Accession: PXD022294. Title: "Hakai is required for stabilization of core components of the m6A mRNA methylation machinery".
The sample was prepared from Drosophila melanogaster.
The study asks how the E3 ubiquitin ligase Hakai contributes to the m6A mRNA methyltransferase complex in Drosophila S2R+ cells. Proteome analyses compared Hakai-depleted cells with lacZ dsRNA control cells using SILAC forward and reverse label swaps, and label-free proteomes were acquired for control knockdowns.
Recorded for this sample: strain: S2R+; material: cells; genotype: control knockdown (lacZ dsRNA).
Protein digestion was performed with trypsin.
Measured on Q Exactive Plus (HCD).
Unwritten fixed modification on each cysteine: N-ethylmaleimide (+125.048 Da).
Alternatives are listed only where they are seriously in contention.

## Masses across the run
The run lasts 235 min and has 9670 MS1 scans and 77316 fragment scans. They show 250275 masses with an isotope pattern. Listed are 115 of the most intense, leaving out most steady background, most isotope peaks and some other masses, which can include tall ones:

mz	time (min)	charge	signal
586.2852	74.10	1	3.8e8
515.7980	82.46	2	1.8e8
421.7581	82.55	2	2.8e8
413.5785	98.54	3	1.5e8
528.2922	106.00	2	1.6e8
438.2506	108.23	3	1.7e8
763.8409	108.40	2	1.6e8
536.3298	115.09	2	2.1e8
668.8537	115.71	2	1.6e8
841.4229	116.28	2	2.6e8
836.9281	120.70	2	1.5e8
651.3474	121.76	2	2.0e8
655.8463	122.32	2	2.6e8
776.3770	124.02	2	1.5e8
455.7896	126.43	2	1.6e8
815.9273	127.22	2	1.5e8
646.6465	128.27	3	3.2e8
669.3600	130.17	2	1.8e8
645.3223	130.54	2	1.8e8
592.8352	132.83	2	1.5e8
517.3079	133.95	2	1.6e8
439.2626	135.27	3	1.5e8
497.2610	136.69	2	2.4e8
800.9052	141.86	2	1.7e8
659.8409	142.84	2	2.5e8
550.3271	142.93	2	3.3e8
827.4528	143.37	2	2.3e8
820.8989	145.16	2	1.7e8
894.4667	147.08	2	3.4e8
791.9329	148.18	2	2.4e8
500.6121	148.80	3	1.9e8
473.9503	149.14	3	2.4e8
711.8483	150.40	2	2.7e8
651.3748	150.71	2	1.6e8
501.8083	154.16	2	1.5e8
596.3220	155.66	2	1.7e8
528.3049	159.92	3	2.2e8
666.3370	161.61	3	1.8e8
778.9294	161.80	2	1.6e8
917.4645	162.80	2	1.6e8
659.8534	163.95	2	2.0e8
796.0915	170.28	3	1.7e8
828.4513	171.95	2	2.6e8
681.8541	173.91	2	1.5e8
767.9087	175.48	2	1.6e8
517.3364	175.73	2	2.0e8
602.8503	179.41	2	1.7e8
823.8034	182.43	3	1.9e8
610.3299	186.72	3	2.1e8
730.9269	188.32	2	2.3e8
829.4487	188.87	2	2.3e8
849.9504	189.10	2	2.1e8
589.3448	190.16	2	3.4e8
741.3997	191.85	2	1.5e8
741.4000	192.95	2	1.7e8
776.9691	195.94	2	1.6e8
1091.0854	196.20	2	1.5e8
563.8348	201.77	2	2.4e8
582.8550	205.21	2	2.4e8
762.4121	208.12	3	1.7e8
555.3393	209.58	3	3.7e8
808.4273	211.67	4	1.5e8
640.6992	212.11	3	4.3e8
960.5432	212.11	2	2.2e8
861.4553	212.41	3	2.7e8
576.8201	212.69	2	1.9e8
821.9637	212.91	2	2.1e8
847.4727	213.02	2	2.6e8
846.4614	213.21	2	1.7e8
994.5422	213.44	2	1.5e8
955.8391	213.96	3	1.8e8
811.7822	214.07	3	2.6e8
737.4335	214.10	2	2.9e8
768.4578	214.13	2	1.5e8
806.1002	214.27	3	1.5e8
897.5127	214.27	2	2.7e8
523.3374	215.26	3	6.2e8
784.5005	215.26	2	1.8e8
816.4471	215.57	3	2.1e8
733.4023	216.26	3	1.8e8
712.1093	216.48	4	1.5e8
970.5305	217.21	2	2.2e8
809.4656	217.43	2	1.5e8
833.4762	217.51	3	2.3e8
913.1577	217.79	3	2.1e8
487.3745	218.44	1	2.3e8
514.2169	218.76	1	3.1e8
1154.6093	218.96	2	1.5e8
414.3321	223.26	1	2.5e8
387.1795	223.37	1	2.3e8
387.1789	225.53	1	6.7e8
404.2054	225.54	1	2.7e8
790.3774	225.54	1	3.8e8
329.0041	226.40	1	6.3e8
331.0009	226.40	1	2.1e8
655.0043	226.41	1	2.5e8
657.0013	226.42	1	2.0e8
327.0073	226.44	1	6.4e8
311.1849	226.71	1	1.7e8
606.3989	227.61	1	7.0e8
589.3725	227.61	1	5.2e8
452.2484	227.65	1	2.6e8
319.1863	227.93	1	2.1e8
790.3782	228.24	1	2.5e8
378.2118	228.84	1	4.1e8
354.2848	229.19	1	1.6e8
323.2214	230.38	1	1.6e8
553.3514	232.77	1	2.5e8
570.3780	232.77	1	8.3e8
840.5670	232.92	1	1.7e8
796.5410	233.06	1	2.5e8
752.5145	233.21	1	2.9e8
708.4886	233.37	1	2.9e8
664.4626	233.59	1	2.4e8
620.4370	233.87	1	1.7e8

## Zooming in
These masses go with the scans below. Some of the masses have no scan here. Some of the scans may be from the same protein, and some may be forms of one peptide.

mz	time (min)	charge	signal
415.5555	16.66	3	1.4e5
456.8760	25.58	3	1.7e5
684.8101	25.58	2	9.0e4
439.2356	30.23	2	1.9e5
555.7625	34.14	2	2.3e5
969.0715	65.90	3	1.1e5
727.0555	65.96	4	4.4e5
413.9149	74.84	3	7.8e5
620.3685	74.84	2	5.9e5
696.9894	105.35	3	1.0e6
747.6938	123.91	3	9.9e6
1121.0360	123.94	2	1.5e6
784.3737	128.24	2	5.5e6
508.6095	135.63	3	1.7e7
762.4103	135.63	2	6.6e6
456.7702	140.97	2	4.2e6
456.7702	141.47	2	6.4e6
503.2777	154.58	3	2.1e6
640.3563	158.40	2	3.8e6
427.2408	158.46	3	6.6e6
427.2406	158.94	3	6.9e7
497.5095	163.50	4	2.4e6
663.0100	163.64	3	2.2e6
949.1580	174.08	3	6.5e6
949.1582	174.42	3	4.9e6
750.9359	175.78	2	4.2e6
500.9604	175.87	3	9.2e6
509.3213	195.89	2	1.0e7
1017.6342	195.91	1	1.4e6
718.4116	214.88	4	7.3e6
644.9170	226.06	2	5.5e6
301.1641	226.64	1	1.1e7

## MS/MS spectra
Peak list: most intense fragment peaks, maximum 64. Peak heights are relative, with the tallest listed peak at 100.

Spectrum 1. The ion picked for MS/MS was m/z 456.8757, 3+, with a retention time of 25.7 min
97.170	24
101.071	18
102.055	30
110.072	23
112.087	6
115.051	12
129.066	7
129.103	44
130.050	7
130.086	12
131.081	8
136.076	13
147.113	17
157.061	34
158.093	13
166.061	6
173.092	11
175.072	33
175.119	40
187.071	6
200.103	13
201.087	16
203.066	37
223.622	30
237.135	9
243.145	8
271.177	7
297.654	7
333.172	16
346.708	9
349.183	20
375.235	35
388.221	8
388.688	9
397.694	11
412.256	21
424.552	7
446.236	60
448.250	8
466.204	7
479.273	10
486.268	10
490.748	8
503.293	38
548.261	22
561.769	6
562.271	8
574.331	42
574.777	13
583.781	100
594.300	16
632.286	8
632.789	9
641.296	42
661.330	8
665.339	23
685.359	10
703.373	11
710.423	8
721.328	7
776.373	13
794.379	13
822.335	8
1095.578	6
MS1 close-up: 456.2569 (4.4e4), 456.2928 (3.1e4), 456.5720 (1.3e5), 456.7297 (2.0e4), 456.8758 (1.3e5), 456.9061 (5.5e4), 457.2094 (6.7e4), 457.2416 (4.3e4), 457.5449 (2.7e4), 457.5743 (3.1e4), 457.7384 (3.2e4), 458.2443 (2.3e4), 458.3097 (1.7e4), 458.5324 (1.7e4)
Peak assignments:
y(1) +R: 175.119
y(3) +SS: 349.183
y(4) +P: 446.236
y(4)(2+): 223.622
y(7) +GGT: 661.330
y(9)(2+) +RY: 490.748
y(10)(2+) +D: 548.261
y(11)(2+) +A: 583.781
y(12)(2+) +D: 641.296
b(2) +SD: 203.066
b(8): 822.335
y(1)-NH3: 158.093
y(11)-H2O(2+): 574.777
y(12)-H2O(2+): 632.286
a(2): 175.072
internal GG: 115.051
internal DA: 187.071
Imm-R-NH3: 112.087
Imm-Y: 136.076
y(12)-H2O(2+)+i: 632.789
Proposed peptides: {"SDADRYGGTPSSR": 0.99}
Likely co-fragmented peptide: KHAAADAEAQSLR/3 at m/z 456.57, with y(3) 375.235, b(5) 479.273, y(4) 503.293, y(5) 574.331, b(6) 594.300, b(7) 665.339, y(6) 703.373, b(8) 794.379

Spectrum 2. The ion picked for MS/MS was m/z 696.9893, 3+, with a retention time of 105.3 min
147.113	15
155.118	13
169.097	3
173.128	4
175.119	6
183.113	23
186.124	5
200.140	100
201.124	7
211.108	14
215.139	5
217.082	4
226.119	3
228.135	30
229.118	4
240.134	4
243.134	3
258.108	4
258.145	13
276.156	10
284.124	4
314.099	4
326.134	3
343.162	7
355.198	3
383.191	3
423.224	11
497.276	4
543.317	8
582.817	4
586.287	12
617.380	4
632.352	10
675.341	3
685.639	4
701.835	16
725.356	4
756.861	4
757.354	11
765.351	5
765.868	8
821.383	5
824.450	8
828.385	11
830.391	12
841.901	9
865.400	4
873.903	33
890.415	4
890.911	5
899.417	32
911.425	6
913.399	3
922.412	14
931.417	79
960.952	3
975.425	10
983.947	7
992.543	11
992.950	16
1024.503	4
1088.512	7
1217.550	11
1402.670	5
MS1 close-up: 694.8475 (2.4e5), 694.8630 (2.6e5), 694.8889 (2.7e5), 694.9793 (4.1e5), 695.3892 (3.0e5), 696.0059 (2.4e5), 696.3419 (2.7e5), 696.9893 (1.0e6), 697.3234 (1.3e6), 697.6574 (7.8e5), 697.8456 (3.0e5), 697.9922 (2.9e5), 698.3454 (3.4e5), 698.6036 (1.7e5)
Peak assignments:
y(1) +K: 147.113
y(2) +E: 276.156
y(3) +F: 423.224
y(4) +Y: 586.287
y(6) +NQ: 828.385
y(7) +M[Oxidation]: 975.425
y(8) +L: 1088.512
y(9) +E: 1217.550
y(11) +GK: 1402.670
y(11)(2+): 701.835
y(12)(2+) +Q: 765.868
y(13)(2+) +E: 830.391
y(14)(2+) +S: 873.903
y(15)(2+) +D: 931.417
b(2) +NL: 228.135
b(3) +D: 343.162
y(2)-H2O: 258.145
y(7)-CH4SO: 911.425
y(12)-H2O(2+): 756.861
y(12)-NH3(2+): 757.354
y(13)-H2O(2+): 821.383
y(14)-CH4SO(2+): 841.901
y(15)-CH4SO(2+): 899.417
y(15)-H2O(2+): 922.412
b(2)-NH3: 211.108
b(3)-NH3: 326.134
a(2): 200.140
internal GK: 186.124
internal LD-CO: 201.124
internal EL-CO: 215.139
internal SE: 217.082
internal LD: 229.118
internal EL: 243.134
internal EQ: 258.108
Proposed peptides: {"NLDSEQGKELM[Oxidation]NQYFEK": 0.99}

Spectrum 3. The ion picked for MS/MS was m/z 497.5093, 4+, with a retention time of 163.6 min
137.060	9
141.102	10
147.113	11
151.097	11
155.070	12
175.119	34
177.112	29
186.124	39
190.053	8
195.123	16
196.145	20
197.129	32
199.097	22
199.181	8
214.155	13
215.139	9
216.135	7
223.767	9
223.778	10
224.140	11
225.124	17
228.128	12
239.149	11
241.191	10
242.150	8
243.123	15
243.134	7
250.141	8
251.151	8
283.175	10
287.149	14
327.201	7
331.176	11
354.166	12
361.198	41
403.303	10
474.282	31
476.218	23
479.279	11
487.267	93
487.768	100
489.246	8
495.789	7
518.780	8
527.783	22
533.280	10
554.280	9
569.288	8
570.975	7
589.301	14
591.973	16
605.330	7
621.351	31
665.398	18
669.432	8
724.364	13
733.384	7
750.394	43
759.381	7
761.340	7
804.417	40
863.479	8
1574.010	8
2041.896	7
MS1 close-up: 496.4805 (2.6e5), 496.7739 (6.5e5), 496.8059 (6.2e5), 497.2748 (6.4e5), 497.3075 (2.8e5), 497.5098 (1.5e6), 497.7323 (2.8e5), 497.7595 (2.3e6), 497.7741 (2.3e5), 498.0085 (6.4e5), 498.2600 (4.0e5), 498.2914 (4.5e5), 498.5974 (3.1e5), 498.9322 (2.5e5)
Peak assignments:
y(1) +K: 147.113
y(3) +KK: 403.303
y(5) +FD: 665.398
y(8)(2+) +M[Oxidation]EL: 527.783
y(12)(3+): 554.280
y(13)(3+) +L: 591.973
b(3) +NVL: 327.201
y(8)-H2O(2+): 518.780
a(2): 186.124
Proposed peptides: {"NVLHQCIM[Oxidation]ELFDKKK": 0.45, "YSKPGSDRFVFLLCTK at M+1": 0.25}
The evidence is split between these peptides.

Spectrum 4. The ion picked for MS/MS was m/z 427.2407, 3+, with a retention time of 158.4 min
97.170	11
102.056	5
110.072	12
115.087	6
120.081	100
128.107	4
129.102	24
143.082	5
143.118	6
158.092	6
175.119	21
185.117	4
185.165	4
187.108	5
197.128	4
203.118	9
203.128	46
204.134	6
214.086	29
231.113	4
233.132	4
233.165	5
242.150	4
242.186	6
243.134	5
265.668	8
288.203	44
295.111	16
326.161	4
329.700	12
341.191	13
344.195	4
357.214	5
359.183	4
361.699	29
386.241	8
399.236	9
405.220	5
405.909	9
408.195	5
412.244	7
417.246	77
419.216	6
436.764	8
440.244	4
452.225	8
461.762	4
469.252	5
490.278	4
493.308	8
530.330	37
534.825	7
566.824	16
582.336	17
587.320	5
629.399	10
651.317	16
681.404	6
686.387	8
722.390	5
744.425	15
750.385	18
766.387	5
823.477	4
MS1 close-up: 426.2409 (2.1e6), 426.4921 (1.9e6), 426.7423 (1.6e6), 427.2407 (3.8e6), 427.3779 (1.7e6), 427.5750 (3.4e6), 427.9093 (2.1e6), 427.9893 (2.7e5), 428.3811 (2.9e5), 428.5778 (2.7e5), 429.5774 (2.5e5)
Peak assignments:
y(1) +R: 175.119
y(2) +L: 288.203
y(3) +E: 417.246
y(4) +I: 530.330
y(4)(2+): 265.668
y(5) +V: 629.399
y(6) +D: 744.425
y(7)(2+) +K: 436.764
y(8)(2+) +L: 493.308
y(9)(2+) +M[Oxidation]: 566.824
b(2) +FM[Oxidation]: 295.111
b(3) +L: 408.195
b(5) +KD: 651.317
b(5)(2+): 326.161
b(6) +V: 750.385
y(1)-NH3: 158.092
y(3)-H2O: 399.236
y(9)-CH4SO(2+): 534.825
b(2)-CH4SO: 231.113
b(3)-CH4SO: 344.195
b(5)-CH4SO: 587.320
b(6)-CH4SO: 686.387
a(6): 722.390
precursor-CH4SO(3+): 405.909
internal LK: 242.186
internal IE: 243.134
internal LKD: 357.214
Imm-E: 102.056
Imm-F: 120.081
Proposed peptides: {"FM[Oxidation]LKDVIELR": 0.99}

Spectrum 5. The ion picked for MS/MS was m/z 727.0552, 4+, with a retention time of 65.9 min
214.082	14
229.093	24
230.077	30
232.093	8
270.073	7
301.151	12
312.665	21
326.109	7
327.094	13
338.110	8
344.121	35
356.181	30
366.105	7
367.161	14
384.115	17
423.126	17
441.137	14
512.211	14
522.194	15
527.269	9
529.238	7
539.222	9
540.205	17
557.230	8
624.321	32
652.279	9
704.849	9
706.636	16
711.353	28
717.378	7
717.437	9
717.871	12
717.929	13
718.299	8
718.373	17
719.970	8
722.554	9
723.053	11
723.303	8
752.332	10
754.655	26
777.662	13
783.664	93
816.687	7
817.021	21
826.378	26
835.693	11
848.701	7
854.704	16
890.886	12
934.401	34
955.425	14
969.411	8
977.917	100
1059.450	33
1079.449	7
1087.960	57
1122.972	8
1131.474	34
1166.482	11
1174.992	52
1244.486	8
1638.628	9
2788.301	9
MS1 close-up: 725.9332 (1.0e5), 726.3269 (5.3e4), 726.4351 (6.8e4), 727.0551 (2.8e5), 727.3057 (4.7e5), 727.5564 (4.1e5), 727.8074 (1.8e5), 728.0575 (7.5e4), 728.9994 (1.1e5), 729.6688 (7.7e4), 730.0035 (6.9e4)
Peak assignments:
y(4): 527.269
y(5) +P: 624.321
y(5)(2+): 312.665
y(6) +S: 711.353
y(6)(2+): 356.181
y(7) +D: 826.378
y(8) +E: 955.425
y(12)(2+): 752.332
y(14)(2+) +NY: 890.886
y(15)(2+) +S: 934.401
y(16)(2+) +S: 977.917
y(16)(3+): 652.279
y(17)(2+) +Y: 1059.450
y(17)(3+): 706.636
y(18)(2+) +G: 1087.960
y(19)(2+) +S: 1131.474
y(19)(3+): 754.655
y(20)(2+) +S: 1174.992
y(20)(3+): 783.664
y(21)(3+) +V: 816.687
y(22)(3+) +G: 835.693
y(23)(3+) +G: 854.704
b(3) +GGN: 229.093
b(4) +D: 344.121
b(7) +GGV: 557.230
y(16)-NH3(2+): 969.411
y(18)-NH3(2+): 1079.449
y(19)-NH3(2+): 1122.972
y(20)-NH3(2+): 1166.482
b(4)-H2O: 326.109
b(4)-NH3: 327.094
b(5)-NH3: 384.115
b(6)-NH3: 441.137
b(7)-H2O: 539.222
b(7)-NH3: 540.205
a(7): 529.238
precursor-H2O(4+): 722.554
internal SSG-H2O: 214.082
internal ND: 230.077
internal SSG: 232.093
internal GGVS: 301.151
y(21)(3+)+i: 817.021
Proposed peptides: {"GGNDGGVSSGYSSNYRDNYEDSPSHQR": 0.99}

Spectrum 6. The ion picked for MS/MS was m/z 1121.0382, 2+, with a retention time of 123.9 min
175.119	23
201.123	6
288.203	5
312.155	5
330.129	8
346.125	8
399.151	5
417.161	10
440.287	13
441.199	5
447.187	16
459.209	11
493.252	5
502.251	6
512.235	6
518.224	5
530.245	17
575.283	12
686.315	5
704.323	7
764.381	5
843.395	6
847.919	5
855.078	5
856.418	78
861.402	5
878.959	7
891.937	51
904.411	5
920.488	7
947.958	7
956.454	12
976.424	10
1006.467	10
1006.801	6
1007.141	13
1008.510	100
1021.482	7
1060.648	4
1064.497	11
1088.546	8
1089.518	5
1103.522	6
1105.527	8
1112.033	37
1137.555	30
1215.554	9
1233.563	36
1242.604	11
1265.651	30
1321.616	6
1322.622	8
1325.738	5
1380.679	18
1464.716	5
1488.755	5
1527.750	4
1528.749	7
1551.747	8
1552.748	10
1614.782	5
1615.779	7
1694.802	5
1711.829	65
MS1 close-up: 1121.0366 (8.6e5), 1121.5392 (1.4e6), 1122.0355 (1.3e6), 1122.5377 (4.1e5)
Peak assignments:
y(1) +R: 175.119
y(2) +L: 288.203
y(9): 1008.510
y(10) +E: 1137.555
y(11) +K: 1265.651
y(12) +D: 1380.679
y(13) +F: 1527.750
y(13)(2+): 764.381
y(14) +S: 1614.782
y(15) +P: 1711.829
y(15)(2+): 856.418
y(16)(2+) +A: 891.937
y(17)(2+) +E: 956.454
y(19)(2+) +SE: 1064.497
b(2) +LS: 201.123
b(4) +EE: 459.209
b(5) +A: 530.245
b(8) +PSF: 861.402
b(9) +D: 976.424
b(11) +KE: 1233.563
y(15)-NH3: 1694.802
b(3)-H2O: 312.155
b(4)-H2O: 441.199
b(5)-H2O: 512.235
b(8)-H2O: 843.395
b(11)-H2O: 1215.554
a(5): 502.251
precursor-H2O(2+): 1112.033
internal EEA: 330.129
internal SEE: 346.125
internal SEEA: 417.161
internal PSFD: 447.187
internal PSFDK: 575.283
internal PSFDKE: 704.323
y(13)+i: 1528.749
y(14)+i: 1615.779
Proposed peptides: {"LSEEAPSFDKEPSNSSTFLR": 0.99}

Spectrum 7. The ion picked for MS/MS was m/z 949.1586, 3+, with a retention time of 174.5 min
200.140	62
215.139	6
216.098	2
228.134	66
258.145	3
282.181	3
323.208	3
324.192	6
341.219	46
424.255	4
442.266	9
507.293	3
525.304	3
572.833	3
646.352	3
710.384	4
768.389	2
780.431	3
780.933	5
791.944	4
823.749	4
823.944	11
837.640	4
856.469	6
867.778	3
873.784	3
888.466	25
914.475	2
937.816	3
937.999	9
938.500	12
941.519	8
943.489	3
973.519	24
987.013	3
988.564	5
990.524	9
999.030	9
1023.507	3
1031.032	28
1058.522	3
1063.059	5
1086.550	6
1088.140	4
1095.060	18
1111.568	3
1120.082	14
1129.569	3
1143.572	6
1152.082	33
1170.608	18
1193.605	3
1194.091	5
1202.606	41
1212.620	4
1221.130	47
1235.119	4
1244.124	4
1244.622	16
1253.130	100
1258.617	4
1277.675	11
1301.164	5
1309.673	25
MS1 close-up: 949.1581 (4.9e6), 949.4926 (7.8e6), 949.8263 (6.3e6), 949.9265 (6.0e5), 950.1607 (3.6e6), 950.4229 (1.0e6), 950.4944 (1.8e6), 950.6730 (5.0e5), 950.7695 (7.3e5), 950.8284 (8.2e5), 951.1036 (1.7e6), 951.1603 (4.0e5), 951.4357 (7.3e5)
Peak assignments:
y(9): 988.564
y(10)(2+) +R: 572.833
y(11)(2+) +M[Oxidation]: 646.352
y(12)(2+) +Q: 710.384
y(14)(2+) +NL: 823.944
y(15)(2+) +E: 888.466
y(16)(2+) +V: 937.999
y(17)(2+) +A: 973.519
y(18)(2+) +D: 1031.032
y(19)(2+) +Q: 1095.060
y(20)(2+) +N: 1152.082
y(21)(2+) +T: 1202.606
y(22)(2+) +T: 1253.130
y(23)(2+) +I: 1309.673
b(2) +NL: 228.134
b(3) +I: 341.219
b(4) +T: 442.266
y(14)-CH4SO(2+): 791.944
y(15)-CH4SO(2+): 856.469
y(17)-CH4SO(2+): 941.519
y(18)-CH4SO(2+): 999.030
y(19)-CH4SO(2+): 1063.059
y(19)-NH3(2+): 1086.550
y(20)-CH4SO(2+): 1120.082
y(20)-NH3(2+): 1143.572
y(21)-CH4SO(2+): 1170.608
y(21)-H2O(2+): 1193.605
y(21)-NH3(2+): 1194.091
y(22)-CH4SO(2+): 1221.130
y(22)-H2O(2+): 1244.124
y(22)-NH3(2+): 1244.622
y(23)-CH4SO(2+): 1277.675
y(23)-NH3(2+): 1301.164
b(3)-H2O: 323.208
b(3)-NH3: 324.192
b(4)-H2O: 424.255
b(5)-H2O: 525.304
b(7)-NH3: 768.389
a(2): 200.140
precursor-NH3(3+): 943.489
internal IT: 215.139
internal TN: 216.098
y(16)(2+)+i: 938.500
Proposed peptides: {"NLITTNQDAVENLQM[Oxidation]RPAANSLLFR": 0.99}

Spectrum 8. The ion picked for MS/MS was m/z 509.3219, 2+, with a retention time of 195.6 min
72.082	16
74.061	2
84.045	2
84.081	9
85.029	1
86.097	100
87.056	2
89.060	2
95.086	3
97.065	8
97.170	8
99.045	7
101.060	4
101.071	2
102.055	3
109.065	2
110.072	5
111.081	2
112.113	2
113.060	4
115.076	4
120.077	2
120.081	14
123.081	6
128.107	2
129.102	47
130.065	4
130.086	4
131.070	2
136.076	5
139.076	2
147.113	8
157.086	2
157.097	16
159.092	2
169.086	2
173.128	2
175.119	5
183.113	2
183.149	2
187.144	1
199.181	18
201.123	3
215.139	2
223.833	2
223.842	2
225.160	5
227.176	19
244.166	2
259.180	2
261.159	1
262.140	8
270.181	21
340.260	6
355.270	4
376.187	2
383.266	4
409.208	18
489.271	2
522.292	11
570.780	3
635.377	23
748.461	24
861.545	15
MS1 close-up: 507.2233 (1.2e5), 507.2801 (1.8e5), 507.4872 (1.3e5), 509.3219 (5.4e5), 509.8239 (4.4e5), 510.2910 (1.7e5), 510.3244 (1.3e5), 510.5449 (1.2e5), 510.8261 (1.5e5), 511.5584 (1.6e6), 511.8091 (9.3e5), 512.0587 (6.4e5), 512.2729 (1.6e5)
Peak assignments:
y(1) +K: 147.113
y(2) +D: 262.140
y(3) +F: 409.208
y(4) +I: 522.292
y(5) +L: 635.377
y(6) +L: 748.461
y(7) +I: 861.545
b(2) +GV: 157.097
b(3) +I: 270.181
b(4) +L: 383.266
y(1)-NH3: 130.086
a(2): 129.102
a(4): 355.270
internal IL-CO: 199.181
internal IL: 227.176
internal IF: 261.159
internal ILL: 340.260
internal IFD: 376.187
internal LIFD: 489.271
Imm-V: 72.082
Imm-K-NH3: 84.081
Imm-L/I: 86.097
Imm-F: 120.081
Proposed peptides: {"GVILLIFDK": 0.99}

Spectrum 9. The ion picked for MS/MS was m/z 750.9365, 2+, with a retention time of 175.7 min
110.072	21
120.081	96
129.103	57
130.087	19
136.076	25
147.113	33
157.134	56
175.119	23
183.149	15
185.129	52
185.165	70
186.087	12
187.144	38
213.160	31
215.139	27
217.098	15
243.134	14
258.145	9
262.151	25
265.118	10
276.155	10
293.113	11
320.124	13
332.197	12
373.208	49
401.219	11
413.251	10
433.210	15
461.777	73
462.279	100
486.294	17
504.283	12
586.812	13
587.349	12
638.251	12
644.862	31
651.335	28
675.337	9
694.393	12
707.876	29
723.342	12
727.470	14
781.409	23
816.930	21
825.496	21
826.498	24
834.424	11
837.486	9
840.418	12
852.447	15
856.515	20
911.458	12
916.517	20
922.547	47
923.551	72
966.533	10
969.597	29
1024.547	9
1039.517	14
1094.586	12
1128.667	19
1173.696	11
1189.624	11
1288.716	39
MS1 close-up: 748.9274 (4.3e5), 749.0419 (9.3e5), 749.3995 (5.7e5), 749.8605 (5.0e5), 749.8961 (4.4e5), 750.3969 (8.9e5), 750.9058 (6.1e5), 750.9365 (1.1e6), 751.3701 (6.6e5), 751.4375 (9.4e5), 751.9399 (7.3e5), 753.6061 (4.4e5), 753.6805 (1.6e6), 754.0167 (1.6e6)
Peak assignments:
y(1) +K: 147.113
y(2) +E: 276.155
y(3) +P: 373.208
y(4) +L: 486.294
y(6) +LK: 727.470
y(7) +E: 856.515
y(8) +L: 969.597
y(10) +GF: 1173.696
y(10)(2+): 587.349
y(11) +D: 1288.716
y(11)(2+): 644.862
y(12)(2+) +V: 694.393
b(2) +LV: 213.160
b(10): 1128.667
y(1)-H2O: 129.103
y(1)-NH3: 130.087
y(2)-H2O: 258.145
a(2): 185.165
internal DGF: 320.124
internal DGFL: 433.210
Imm-F: 120.081
Proposed peptides: {"LVDGFLELKLPEK": 0.99}

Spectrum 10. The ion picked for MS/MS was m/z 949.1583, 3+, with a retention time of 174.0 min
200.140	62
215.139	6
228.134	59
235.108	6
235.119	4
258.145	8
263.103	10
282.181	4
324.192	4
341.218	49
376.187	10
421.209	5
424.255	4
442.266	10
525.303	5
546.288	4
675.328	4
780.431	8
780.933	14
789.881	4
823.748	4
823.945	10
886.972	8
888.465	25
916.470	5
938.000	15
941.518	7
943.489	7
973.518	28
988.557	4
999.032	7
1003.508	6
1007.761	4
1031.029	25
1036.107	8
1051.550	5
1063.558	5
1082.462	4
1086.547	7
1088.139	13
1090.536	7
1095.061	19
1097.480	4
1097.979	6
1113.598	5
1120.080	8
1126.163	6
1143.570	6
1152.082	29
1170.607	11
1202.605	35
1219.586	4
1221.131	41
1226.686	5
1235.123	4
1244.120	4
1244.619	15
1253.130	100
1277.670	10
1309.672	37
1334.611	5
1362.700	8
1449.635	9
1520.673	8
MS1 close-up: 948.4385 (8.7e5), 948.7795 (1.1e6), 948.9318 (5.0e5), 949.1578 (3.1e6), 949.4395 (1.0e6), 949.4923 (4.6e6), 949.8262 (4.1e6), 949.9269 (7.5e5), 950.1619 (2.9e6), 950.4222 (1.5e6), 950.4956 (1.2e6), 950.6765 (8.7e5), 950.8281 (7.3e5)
Same precursor as scan 7 and at about the same time. Recurring here: scan 7's y(16)(2+), y(17)(2+), y(18)(2+), y(19)(2+), y(20)(2+), y(21)(2+), y(22)(2+) and y(23)(2+).
Peak assignments:
y(9): 988.557
y(14)(2+): 823.945
y(15)(2+) +E: 888.465
y(16)(2+) +V: 938.000
y(17)(2+) +A: 973.518
y(18)(2+) +D: 1031.029
y(19)(2+) +Q: 1095.061
y(20)(2+) +N: 1152.082
y(21)(2+) +T: 1202.605
y(22)(2+) +T: 1253.130
y(23)(2+) +I: 1309.672
b(2) +NL: 228.134
b(3) +I: 341.218
b(4) +T: 442.266
y(17)-CH4SO(2+): 941.518
y(18)-CH4SO(2+): 999.032
y(19)-NH3(2+): 1086.547
y(20)-CH4SO(2+): 1120.080
y(20)-NH3(2+): 1143.570
y(21)-CH4SO(2+): 1170.607
y(22)-CH4SO(2+): 1221.131
y(22)-H2O(2+): 1244.120
y(22)-NH3(2+): 1244.619
y(23)-CH4SO(2+): 1277.670
b(3)-NH3: 324.192
b(4)-H2O: 424.255
b(5)-H2O: 525.303
a(2): 200.140
precursor-NH3(3+): 943.489
internal IT: 215.139
Proposed peptides: {"NLITTNQDAVENLQM[Oxidation]RPAANSLLFR": 0.90}

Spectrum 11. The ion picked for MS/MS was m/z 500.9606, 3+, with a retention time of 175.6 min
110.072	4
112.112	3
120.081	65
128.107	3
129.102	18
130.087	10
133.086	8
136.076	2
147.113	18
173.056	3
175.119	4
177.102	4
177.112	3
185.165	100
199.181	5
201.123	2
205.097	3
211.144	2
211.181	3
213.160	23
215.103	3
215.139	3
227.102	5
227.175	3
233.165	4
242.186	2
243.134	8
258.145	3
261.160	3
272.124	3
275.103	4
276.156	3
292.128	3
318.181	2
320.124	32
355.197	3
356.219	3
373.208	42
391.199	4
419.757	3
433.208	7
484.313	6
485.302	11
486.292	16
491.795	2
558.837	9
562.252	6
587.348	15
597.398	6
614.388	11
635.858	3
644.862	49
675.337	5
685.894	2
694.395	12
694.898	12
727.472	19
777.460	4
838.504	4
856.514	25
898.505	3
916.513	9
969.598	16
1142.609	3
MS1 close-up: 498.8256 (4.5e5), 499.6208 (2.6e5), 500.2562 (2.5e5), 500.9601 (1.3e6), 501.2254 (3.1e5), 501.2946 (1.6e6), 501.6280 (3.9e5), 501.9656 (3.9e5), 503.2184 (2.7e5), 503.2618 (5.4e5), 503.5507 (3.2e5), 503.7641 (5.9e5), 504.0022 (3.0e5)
The same neutral mass as scan 9, at another charge and at about the same time. Shared peaks include scan 9's y(3), y(4), y(6), y(7), y(8), y(10)(2+), y(11)(2+) and y(12)(2+).
Peak assignments:
y(1) +K: 147.113
y(2) +E: 276.156
y(3) +P: 373.208
y(4) +L: 486.292
y(5) +K: 614.388
y(6) +L: 727.472
y(7) +E: 856.514
y(8) +L: 969.598
y(8)(2+): 485.302
y(9)(2+) +F: 558.837
y(10)(2+) +G: 587.348
y(11)(2+) +D: 644.862
y(12)(2+) +V: 694.395
b(2) +LV: 213.160
y(1)-H2O: 129.102
y(1)-NH3: 130.087
y(2)-H2O: 258.145
y(3)-H2O: 355.197
y(7)-H2O: 838.504
y(7)-H2O(2+): 419.757
y(11)-H2O(2+): 635.858
a(2): 185.165
internal DG: 173.056
internal GF-CO: 177.102
internal GF: 205.097
internal LP: 211.144
internal VD: 215.103
internal LE-CO: 215.139
internal PE: 227.102
internal FL-CO: 233.165
internal LK: 242.186
internal LE: 243.134
internal FL: 261.160
internal VDG: 272.124
internal GFL: 318.181
internal DGF: 320.124
internal LEL: 356.219
internal DGFL: 433.208
internal LELK: 484.313
Imm-F: 120.081
y(12)(2+)+i: 694.898
Proposed peptides: {"LVDGFLELKLPEK": 0.99}

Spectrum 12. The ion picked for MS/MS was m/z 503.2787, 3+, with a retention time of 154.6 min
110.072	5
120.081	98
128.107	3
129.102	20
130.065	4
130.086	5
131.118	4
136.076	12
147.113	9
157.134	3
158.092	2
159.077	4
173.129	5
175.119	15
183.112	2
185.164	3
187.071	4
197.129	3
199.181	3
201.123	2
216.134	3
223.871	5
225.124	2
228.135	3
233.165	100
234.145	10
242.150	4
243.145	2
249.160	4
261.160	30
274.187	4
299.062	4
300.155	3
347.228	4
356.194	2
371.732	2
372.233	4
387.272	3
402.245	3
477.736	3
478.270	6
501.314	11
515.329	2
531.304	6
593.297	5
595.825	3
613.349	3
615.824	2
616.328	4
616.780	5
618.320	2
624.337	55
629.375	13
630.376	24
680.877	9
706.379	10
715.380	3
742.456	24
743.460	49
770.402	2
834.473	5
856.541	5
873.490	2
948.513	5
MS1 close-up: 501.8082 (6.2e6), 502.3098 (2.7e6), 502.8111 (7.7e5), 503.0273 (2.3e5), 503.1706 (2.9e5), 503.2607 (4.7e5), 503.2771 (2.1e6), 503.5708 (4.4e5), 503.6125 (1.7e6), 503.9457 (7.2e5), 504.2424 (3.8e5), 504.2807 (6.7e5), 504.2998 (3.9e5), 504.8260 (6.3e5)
Peak assignments:
y(1) +K: 147.113
y(2) +S: 234.145
y(3) +L: 347.228
y(4) +M: 478.270
y(5) +D: 593.297
y(6) +L: 706.379
y(7) +K: 834.473
y(8) +N: 948.513
y(9)(2+) +L: 531.304
y(10)(2+) +E: 595.825
y(11)(2+) +G: 624.337
y(12)(2+) +I: 680.877
b(2) +FI: 261.160
y(1)-H2O: 129.102
y(1)-NH3: 130.086
y(2)-H2O: 216.134
y(11)-NH3(2+): 615.824
a(2): 233.165
internal GE-CO: 159.077
internal LS-CO: 173.129
internal LS-H2O: 183.112
internal GE: 187.071
internal LS: 201.123
internal LN: 228.135
internal NK: 243.145
internal IGE: 300.155
Imm-F: 120.081
Proposed peptides: {"FIGELNKLDMLSK": 0.99}
Likely co-fragmented peptide: FLLQNIVR/2 at m/z 501.81, with y(1) 175.119, y(2) 274.187, y(3) 387.272, y(4) 501.314, y(5) 629.375, y(6) 742.456

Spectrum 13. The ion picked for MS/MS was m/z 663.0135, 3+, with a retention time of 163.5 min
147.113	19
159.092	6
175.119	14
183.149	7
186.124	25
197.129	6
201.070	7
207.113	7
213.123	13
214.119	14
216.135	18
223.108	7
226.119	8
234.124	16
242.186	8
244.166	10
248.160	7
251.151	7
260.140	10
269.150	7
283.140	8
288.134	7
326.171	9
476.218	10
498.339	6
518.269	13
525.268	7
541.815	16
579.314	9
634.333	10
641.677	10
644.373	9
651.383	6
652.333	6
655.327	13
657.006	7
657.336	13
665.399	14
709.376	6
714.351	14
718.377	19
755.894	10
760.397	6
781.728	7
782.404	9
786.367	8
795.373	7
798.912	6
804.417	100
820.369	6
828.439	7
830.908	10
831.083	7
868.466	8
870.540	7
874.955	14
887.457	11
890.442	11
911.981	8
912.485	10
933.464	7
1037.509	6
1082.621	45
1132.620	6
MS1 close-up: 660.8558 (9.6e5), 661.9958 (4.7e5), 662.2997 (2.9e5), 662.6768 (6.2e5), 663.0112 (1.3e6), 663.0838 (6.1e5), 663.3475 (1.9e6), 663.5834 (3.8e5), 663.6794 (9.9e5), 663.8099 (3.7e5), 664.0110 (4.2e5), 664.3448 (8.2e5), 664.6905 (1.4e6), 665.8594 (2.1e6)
Peak assignments:
y(1) +K: 147.113
y(5): 665.399
y(12)(2+): 830.908
y(13)(2+) +L: 887.457
b(2) +NV: 214.119
b(7): 933.464
y(12)-CH4SO(2+): 798.912
a(2): 186.124
precursor-CH4SO(3+): 641.677
precursor-H2O(3+): 657.006
precursor-NH3(3+): 657.336
Proposed peptides: {"NVLHQCIM[Oxidation]ELFDKKK": 0.60, "YSKPGSDRFVFLLCTK at M+1": 0.20}
The evidence is split between these peptides.

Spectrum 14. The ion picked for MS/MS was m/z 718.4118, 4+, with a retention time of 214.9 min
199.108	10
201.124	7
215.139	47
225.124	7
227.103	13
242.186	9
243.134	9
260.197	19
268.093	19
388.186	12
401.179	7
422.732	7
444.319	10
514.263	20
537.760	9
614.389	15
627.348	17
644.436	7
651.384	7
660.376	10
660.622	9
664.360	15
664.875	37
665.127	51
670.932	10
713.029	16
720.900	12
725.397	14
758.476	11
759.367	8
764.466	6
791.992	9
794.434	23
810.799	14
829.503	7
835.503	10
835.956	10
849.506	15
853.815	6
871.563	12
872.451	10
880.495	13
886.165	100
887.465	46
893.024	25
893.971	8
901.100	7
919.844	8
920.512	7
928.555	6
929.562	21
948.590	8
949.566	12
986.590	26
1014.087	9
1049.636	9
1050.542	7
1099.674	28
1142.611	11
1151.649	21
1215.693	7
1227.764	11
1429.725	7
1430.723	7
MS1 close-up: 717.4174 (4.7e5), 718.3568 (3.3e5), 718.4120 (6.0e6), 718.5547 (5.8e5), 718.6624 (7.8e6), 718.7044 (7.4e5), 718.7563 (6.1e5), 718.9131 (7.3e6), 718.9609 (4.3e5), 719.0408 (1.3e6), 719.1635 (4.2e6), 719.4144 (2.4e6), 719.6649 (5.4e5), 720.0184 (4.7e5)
Peak assignments:
y(2) +LK: 260.197
y(4) +AI: 444.319
y(6) +SI: 644.436
y(7) +N: 758.476
y(8) +L: 871.563
y(9) +D: 986.590
y(10) +L: 1099.674
y(11) +K: 1227.764
y(11)(2+): 614.389
y(12)(2+) +L: 670.932
y(14)(2+) +EL: 791.992
y(15)(2+) +D: 849.506
y(16)(2+) +S: 893.024
y(17)(2+) +L: 949.566
y(18)(2+) +E: 1014.087
y(20)(2+) +FQ: 1151.649
y(21)(2+) +K: 1215.693
y(21)(3+): 810.799
y(22)(3+) +E: 853.815
y(23)(3+) +P: 886.165
y(23)(4+): 664.875
y(24)(3+) +T: 919.844
b(2) +LT: 215.139
b(7)(2+): 422.732
y(2)-H2O: 242.186
internal TP: 199.108
internal LS: 201.124
internal EL-H2O: 225.124
internal PE: 227.103
internal EL: 243.134
internal PEKFQE: 759.367
y(23)(4+)+i: 665.127
Proposed peptides: {"LTPEKFQELSDELLKLDLNSIAILK": 0.99}

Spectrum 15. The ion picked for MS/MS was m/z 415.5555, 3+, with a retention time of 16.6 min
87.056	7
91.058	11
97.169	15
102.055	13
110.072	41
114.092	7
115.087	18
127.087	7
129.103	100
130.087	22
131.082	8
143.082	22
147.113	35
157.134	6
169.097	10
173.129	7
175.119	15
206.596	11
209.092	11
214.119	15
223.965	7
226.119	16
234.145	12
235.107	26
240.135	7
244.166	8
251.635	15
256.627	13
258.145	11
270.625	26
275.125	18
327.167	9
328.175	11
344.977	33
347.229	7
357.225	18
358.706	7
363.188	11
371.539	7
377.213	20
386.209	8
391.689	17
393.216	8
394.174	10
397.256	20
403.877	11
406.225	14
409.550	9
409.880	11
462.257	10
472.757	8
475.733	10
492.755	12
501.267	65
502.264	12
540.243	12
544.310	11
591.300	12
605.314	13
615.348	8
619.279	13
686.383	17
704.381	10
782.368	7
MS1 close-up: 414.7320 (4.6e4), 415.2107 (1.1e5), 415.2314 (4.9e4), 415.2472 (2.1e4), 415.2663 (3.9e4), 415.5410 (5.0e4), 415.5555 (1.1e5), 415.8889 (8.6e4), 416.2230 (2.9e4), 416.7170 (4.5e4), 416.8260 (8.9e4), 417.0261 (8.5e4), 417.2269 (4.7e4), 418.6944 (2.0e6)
Peak assignments:
y(1) +K: 147.113
y(2) +S: 234.145
y(3) +L: 347.229
y(5) +EE: 605.314
y(8)(2+) +PNK: 472.757
y(9)(2+) +G: 501.267
y(10)(3+) +K: 377.213
b(5)(2+): 256.627
y(1)-H2O: 129.103
y(1)-NH3: 130.087
y(9)-NH3(2+): 492.755
b(2)-H2O: 226.119
precursor-H2O(3+): 409.550
precursor-NH3(3+): 409.880
Imm-N: 87.056
Imm-E: 102.055
Proposed peptides: {"DKGPNKEELSK": 0.99}
Likely co-fragmented peptide: HHHGALEVSEK/3 at m/z 415.21, with b(2) 275.125, y(3) 363.188, y(4) 462.257, b(5) 540.243, y(5) 591.300, y(6) 704.381, b(7) 782.368

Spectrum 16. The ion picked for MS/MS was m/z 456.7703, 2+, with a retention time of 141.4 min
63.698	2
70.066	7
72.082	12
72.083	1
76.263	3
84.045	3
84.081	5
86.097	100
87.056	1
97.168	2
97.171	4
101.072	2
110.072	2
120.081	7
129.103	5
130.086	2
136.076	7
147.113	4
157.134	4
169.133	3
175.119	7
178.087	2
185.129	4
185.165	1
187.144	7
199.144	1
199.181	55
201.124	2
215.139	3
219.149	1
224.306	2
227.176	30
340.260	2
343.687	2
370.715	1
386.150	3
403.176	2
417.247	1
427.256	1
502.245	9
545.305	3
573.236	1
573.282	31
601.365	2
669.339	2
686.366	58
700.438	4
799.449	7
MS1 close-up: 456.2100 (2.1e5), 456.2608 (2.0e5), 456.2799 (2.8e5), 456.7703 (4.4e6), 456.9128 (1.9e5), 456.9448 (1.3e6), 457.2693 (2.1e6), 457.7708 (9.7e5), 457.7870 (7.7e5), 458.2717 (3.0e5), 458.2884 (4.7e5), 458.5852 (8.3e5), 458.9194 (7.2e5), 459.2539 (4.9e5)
Peak assignments:
y(1) +R: 175.119
y(2) +C: 403.176
y(3) +V: 502.245
y(4) +A: 573.282
y(5) +I: 686.366
y(5)(2+): 343.687
y(6) +L: 799.449
b(2) +LL: 227.176
b(3) +I: 340.260
y(2)-NH3: 386.150
y(5)-NH3: 669.339
a(2): 199.181
internal IA-CO: 157.134
internal IA: 185.129
Imm-V: 72.082
Imm-L/I: 86.097
Proposed peptides: {"LLIAVCR": 0.99}

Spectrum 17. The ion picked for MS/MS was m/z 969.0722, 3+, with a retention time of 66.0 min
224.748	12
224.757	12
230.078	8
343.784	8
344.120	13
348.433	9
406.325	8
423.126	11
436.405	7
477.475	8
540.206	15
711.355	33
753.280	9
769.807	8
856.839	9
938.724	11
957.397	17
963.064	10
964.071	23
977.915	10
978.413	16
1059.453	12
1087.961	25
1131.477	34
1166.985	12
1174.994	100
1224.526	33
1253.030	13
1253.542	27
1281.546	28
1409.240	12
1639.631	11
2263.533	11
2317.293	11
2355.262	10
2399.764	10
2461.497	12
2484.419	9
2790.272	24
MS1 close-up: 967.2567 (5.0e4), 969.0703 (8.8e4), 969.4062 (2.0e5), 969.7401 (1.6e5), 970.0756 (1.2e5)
The same neutral mass as scan 5, in a different charge state and at about the same time. Shared peaks include that scan's b(4), y(6), y(16)(2+), y(17)(2+), y(18)(2+), y(19)(2+) and y(20)(2+).
Peak assignments:
y(6): 711.355
y(16)(2+): 977.915
y(17)(2+) +Y: 1059.453
y(18)(2+) +G: 1087.961
y(19)(2+) +S: 1131.477
y(20)(2+) +S: 1174.994
y(21)(2+) +V: 1224.526
y(22)(2+) +G: 1253.030
y(23)(2+) +G: 1281.546
b(4): 344.120
b(7)-NH3: 540.206
precursor-H2O(3+): 963.064
internal ND: 230.078
y(16)(2+)+i: 978.413
y(22)(2+)+i: 1253.542
Proposed peptides: {"GGNDGGVSSGYSSNYRDNYEDSPSHQR": 0.90}

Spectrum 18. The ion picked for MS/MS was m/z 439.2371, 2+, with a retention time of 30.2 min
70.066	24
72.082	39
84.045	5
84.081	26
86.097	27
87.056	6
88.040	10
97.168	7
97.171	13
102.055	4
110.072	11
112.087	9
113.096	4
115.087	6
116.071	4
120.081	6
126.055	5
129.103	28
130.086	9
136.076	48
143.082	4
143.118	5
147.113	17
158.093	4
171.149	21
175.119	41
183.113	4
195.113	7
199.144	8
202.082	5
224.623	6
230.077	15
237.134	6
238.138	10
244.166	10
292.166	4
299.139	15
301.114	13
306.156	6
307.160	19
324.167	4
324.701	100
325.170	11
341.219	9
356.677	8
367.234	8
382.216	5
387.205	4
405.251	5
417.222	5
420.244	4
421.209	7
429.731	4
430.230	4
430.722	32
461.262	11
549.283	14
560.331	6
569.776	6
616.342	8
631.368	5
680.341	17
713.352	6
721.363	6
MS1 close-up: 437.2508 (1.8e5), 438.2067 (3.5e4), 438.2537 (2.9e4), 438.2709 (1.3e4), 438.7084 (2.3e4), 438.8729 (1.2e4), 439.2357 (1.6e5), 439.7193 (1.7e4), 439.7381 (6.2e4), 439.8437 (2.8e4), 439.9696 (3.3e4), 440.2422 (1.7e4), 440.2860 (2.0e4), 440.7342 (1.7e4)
Peak assignments:
y(1) +R: 175.119
y(5)(2+): 324.701
y(6)(2+) +D: 382.216
b(2) +ND: 230.077
b(3) +A: 301.114
y(1)-NH3: 158.093
y(3)-NH3: 461.262
y(4)-NH3: 560.331
y(5)-NH3: 631.368
a(1): 87.056
a(2): 202.082
precursor-H2O(2+): 430.230
precursor-NH3(2+): 430.722
Imm-V: 72.082
Imm-D: 88.040
Imm-R-NH3: 112.087
Imm-F: 120.081
Proposed peptides: {"NDAVFRR": 0.60}

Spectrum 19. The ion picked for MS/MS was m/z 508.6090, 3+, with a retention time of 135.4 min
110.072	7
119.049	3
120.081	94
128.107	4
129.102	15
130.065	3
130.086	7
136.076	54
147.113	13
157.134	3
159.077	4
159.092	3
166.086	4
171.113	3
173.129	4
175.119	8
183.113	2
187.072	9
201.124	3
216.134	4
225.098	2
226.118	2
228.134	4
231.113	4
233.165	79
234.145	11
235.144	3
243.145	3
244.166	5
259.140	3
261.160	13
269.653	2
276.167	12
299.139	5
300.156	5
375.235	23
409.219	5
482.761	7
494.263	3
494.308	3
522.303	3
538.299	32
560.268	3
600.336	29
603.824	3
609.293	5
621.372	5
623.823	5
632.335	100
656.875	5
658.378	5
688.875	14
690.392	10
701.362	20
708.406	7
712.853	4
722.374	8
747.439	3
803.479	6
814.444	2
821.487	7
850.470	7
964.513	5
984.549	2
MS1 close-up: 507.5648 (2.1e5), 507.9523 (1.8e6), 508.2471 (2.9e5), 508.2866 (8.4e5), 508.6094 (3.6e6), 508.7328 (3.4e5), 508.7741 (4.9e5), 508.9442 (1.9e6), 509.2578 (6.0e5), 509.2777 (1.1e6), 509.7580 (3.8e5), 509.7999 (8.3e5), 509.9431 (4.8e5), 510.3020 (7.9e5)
Against scan 12, this peptide measures about 15.99 Da heavier. Recurring here: that scan's b(2), y(1) and y(2). Moved by the same mass: scan 12's y(4) to 494.263, y(5) to 609.293, y(6) to 722.374, y(7) to 850.470, y(8) to 964.513.
Peak assignments:
y(1) +K: 147.113
y(2) +S: 234.145
y(4) +M[Oxidation]L: 494.263
y(5) +D: 609.293
y(6) +L: 722.374
y(7) +K: 850.470
y(8) +N: 964.513
y(8)(2+): 482.761
y(10)(2+) +EL: 603.824
y(11)(2+) +G: 632.335
y(12)(2+) +I: 688.875
b(2) +FI: 261.160
y(1)-H2O: 129.102
y(1)-NH3: 130.086
y(2)-H2O: 216.134
y(6)-CH4SO: 658.378
y(11)-CH4SO(2+): 600.336
y(11)-NH3(2+): 623.823
y(12)-CH4SO(2+): 656.875
a(2): 233.165
internal GE-CO: 159.077
internal IG: 171.113
internal LS-CO: 173.129
internal LS-H2O: 183.113
internal GE: 187.072
internal LS: 201.124
internal LN: 228.134
internal NK: 243.145
internal IGE: 300.156
Imm-F: 120.081
Proposed peptides: {"FIGELNKLDM[Oxidation]LSK": 0.99}

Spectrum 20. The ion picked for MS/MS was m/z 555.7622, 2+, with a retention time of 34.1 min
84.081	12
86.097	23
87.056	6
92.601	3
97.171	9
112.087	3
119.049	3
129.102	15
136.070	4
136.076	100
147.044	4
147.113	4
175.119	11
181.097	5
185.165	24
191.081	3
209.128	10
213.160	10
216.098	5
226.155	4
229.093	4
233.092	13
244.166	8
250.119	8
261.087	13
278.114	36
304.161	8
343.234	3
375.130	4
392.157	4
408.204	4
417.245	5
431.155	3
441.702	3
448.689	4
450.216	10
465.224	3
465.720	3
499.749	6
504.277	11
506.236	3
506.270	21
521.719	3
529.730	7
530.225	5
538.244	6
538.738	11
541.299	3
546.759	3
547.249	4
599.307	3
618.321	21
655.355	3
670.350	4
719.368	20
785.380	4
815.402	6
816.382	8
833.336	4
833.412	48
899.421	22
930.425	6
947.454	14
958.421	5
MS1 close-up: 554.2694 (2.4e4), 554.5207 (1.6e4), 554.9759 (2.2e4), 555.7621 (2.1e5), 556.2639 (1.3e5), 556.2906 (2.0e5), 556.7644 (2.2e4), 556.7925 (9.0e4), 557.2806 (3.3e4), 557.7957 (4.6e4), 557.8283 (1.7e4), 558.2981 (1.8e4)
Peak assignments:
y(1) +R: 175.119
y(2) +E: 304.161
y(3) +L: 417.245
y(4) +S: 504.277
y(5) +N: 618.321
y(6) +T: 719.368
y(7) +N: 833.412
y(8) +N: 947.454
b(2) +YN: 278.114
b(3) +N: 392.157
y(7)-H2O: 815.402
y(7)-NH3: 816.382
y(7)-H2O(2+): 408.204
y(8)-NH3: 930.425
y(8)-H2O(2+): 465.224
y(8)-NH3(2+): 465.720
b(2)-NH3: 261.087
b(3)-NH3: 375.130
a(2): 250.119
precursor-H2O(2+): 546.759
precursor-NH3(2+): 547.249
internal NT: 216.098
internal NN: 229.093
Imm-L/I: 86.097
Imm-N: 87.056
Imm-R-NH3: 112.087
Imm-Y: 136.076
Proposed peptides: {"YNNTNSLER": 0.99}

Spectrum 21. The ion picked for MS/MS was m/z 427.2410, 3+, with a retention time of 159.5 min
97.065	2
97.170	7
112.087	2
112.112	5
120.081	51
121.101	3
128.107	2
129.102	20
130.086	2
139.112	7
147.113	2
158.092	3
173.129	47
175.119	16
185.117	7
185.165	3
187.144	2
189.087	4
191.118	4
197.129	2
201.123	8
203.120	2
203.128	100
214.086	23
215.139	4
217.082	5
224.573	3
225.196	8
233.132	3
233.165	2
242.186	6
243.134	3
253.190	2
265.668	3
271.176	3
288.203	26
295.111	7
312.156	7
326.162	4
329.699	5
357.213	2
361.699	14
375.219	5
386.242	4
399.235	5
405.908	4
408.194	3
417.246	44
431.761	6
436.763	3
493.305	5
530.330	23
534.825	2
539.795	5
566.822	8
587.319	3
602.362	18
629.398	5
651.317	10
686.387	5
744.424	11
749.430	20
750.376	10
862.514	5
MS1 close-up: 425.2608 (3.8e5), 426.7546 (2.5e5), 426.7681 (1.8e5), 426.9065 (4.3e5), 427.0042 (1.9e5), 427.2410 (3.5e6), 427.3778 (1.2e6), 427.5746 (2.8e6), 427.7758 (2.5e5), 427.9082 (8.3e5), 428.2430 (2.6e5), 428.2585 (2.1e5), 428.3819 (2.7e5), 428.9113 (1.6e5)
Same precursor as scan 4. Shared peaks include scan 4's y(3), y(4), y(4)(2+), y(5), y(6), y(7)(2+), y(8)(2+) and y(9)(2+).
Peak assignments:
y(1) +R: 175.119
y(2) +L: 288.203
y(3) +E: 417.246
y(4) +I: 530.330
y(4)(2+): 265.668
y(5) +V: 629.398
y(6) +D: 744.424
y(7)(2+) +K: 436.763
y(8)(2+) +L: 493.305
y(9)(2+) +M[Oxidation]: 566.822
b(2) +FM[Oxidation]: 295.111
b(3) +L: 408.194
b(5) +KD: 651.317
b(5)(2+): 326.162
y(1)-NH3: 158.092
y(2)-NH3: 271.176
y(3)-H2O: 399.235
y(9)-CH4SO(2+): 534.825
b(5)-CH4SO: 587.319
b(6)-CH4SO: 686.387
precursor-CH4SO(3+): 405.908
internal LKD: 357.213
Imm-R-NH3: 112.087
Imm-F: 120.081
Proposed peptides: {"FM[Oxidation]LKDVIELR": 0.99}

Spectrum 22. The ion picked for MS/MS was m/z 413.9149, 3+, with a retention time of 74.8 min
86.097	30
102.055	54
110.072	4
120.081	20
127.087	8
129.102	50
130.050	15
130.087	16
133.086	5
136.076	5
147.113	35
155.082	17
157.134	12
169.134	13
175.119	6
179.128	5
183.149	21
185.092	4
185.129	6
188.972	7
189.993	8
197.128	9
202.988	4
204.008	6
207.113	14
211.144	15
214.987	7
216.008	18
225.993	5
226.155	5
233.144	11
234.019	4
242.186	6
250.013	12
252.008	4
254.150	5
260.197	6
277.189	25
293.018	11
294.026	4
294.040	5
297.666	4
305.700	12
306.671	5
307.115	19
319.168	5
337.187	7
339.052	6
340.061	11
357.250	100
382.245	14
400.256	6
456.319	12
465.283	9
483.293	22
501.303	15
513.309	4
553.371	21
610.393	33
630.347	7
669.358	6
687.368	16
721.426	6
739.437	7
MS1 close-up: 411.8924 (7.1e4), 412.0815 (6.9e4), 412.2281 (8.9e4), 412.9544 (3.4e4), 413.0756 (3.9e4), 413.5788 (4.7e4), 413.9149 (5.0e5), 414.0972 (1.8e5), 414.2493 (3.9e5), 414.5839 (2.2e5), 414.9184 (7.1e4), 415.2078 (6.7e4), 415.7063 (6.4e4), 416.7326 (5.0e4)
Peak assignments:
y(1) +K: 147.113
y(2) +I: 260.197
y(3) +P: 357.250
y(3)(2+): 179.128
y(4) +V: 456.319
y(5) +P: 553.371
y(5)(2+): 277.189
y(6) +G: 610.393
y(6)(2+): 305.700
y(7) +E: 739.437
b(2) +KL: 242.186
b(4) +GT: 400.256
b(5) +T: 501.303
b(6) +E: 630.347
b(7) +G: 687.368
y(1)-H2O: 129.102
y(1)-NH3: 130.087
y(7)-H2O: 721.426
b(4)-H2O: 382.245
b(5)-H2O: 483.293
b(6)-H2O(2+): 306.671
b(7)-H2O: 669.358
internal GP-CO: 127.087
internal GP: 155.082
internal PV-CO: 169.134
internal PI-CO: 183.149
internal PV: 197.128
internal PI: 211.144
internal GPV: 254.150
Imm-L/I: 86.097
Imm-E: 102.055
Proposed peptides: {"KLGTTEGPVPIK": 0.99}

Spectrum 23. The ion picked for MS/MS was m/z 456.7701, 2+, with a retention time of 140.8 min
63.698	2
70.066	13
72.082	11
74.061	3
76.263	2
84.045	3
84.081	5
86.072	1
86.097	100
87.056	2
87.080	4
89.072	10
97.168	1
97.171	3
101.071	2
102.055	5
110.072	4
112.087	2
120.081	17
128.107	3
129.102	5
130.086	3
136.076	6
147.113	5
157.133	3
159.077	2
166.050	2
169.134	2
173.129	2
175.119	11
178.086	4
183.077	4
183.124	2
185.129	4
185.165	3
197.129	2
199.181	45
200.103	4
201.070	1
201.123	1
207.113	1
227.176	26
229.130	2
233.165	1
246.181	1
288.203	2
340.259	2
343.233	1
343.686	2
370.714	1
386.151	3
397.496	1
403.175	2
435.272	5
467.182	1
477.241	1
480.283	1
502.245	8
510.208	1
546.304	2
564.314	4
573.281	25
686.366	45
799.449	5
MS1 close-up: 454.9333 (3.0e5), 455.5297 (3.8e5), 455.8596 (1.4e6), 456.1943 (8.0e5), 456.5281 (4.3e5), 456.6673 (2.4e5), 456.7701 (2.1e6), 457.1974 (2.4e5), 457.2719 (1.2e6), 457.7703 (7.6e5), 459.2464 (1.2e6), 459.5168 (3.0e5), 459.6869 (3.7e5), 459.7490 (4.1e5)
Same precursor as scan 16. Shared peaks include scan 16's b(3), y(1), y(2), y(3), y(4), y(5), y(5)(2+) and y(6).
Peak assignments:
y(1) +R: 175.119
y(2) +C: 403.175
y(3) +V: 502.245
y(4) +A: 573.281
y(5) +I: 686.366
y(5)(2+): 343.686
y(6) +L: 799.449
b(2) +LL: 227.176
b(3) +I: 340.259
y(2)-NH3: 386.151
a(2): 199.181
internal IA-CO: 157.133
internal IA: 185.129
Imm-V: 72.082
Imm-L/I: 86.097
Imm-R-NH3: 112.087
Proposed peptides: {"LLIAVCR": 0.99}

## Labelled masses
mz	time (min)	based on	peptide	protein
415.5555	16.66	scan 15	DKGPNKEELSK	dNAT1
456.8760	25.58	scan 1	SDADRYGGTPSSR	dNAT1
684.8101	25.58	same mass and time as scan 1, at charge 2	SDADRYGGTPSSR	dNAT1
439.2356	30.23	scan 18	NDAVFRR (uncertain)	dNAT1, if the peptide is right
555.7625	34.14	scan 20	YNNTNSLER	dNAT1
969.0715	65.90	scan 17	GGNDGGVSSGYSSNYRDNYEDSPSHQR	dNAT1
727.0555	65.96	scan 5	GGNDGGVSSGYSSNYRDNYEDSPSHQR	dNAT1
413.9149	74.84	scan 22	KLGTTEGPVPIK	dNAT1
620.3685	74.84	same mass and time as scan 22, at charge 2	KLGTTEGPVPIK	dNAT1
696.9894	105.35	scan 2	NLDSEQGKELM[Oxidation]NQYFEK	dNAT1
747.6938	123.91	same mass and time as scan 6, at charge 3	LSEEAPSFDKEPSNSSTFLR	dNAT1
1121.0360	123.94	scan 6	LSEEAPSFDKEPSNSSTFLR	dNAT1
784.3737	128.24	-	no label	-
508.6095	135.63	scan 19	FIGELNKLDM[Oxidation]LSK	dNAT1
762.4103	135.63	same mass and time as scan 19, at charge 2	FIGELNKLDM[Oxidation]LSK	dNAT1
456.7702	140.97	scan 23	LLIAVCR	dNAT1
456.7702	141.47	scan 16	LLIAVCR	dNAT1
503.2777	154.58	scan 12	FIGELNKLDMLSK	dNAT1
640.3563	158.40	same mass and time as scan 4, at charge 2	FM[Oxidation]LKDVIELR	dNAT1
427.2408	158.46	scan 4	FM[Oxidation]LKDVIELR	dNAT1
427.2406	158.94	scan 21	FM[Oxidation]LKDVIELR	dNAT1
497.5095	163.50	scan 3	NVLHQCIM[Oxidation]ELFDKKK (only a guess)	dNAT1, if the peptide is right
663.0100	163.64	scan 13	NVLHQCIM[Oxidation]ELFDKKK (uncertain)	dNAT1, if the peptide is right
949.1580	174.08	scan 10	NLITTNQDAVENLQM[Oxidation]RPAANSLLFR	dNAT1
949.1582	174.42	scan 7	NLITTNQDAVENLQM[Oxidation]RPAANSLLFR	dNAT1
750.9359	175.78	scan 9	LVDGFLELKLPEK	dNAT1
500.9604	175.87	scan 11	LVDGFLELKLPEK	dNAT1
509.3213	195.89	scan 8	GVILLIFDK	dNAT1
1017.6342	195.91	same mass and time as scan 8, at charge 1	GVILLIFDK	dNAT1
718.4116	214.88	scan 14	LTPEKFQELSDELLKLDLNSIAILK	dNAT1
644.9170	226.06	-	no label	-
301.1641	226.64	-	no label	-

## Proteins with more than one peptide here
- Scans 1, 2, 4, 5, 6, 7, 8, 9, 10, 11, 12, 14, 15, 16, 17, 19, 20, 21, 22 and 23: 14 peptides of Eukaryotic translation initiation factor 4 gamma 2 (dNAT1, Q5KTT4). These scans cover residues 406-441, 461-473, 566-599, 617-643, 684-696, 737-753, 769-778, 786-797, 954-978, 1113-1123 and 1186-1198 of its 1526 residues. Scans 3, 13 and 18 may belong here too.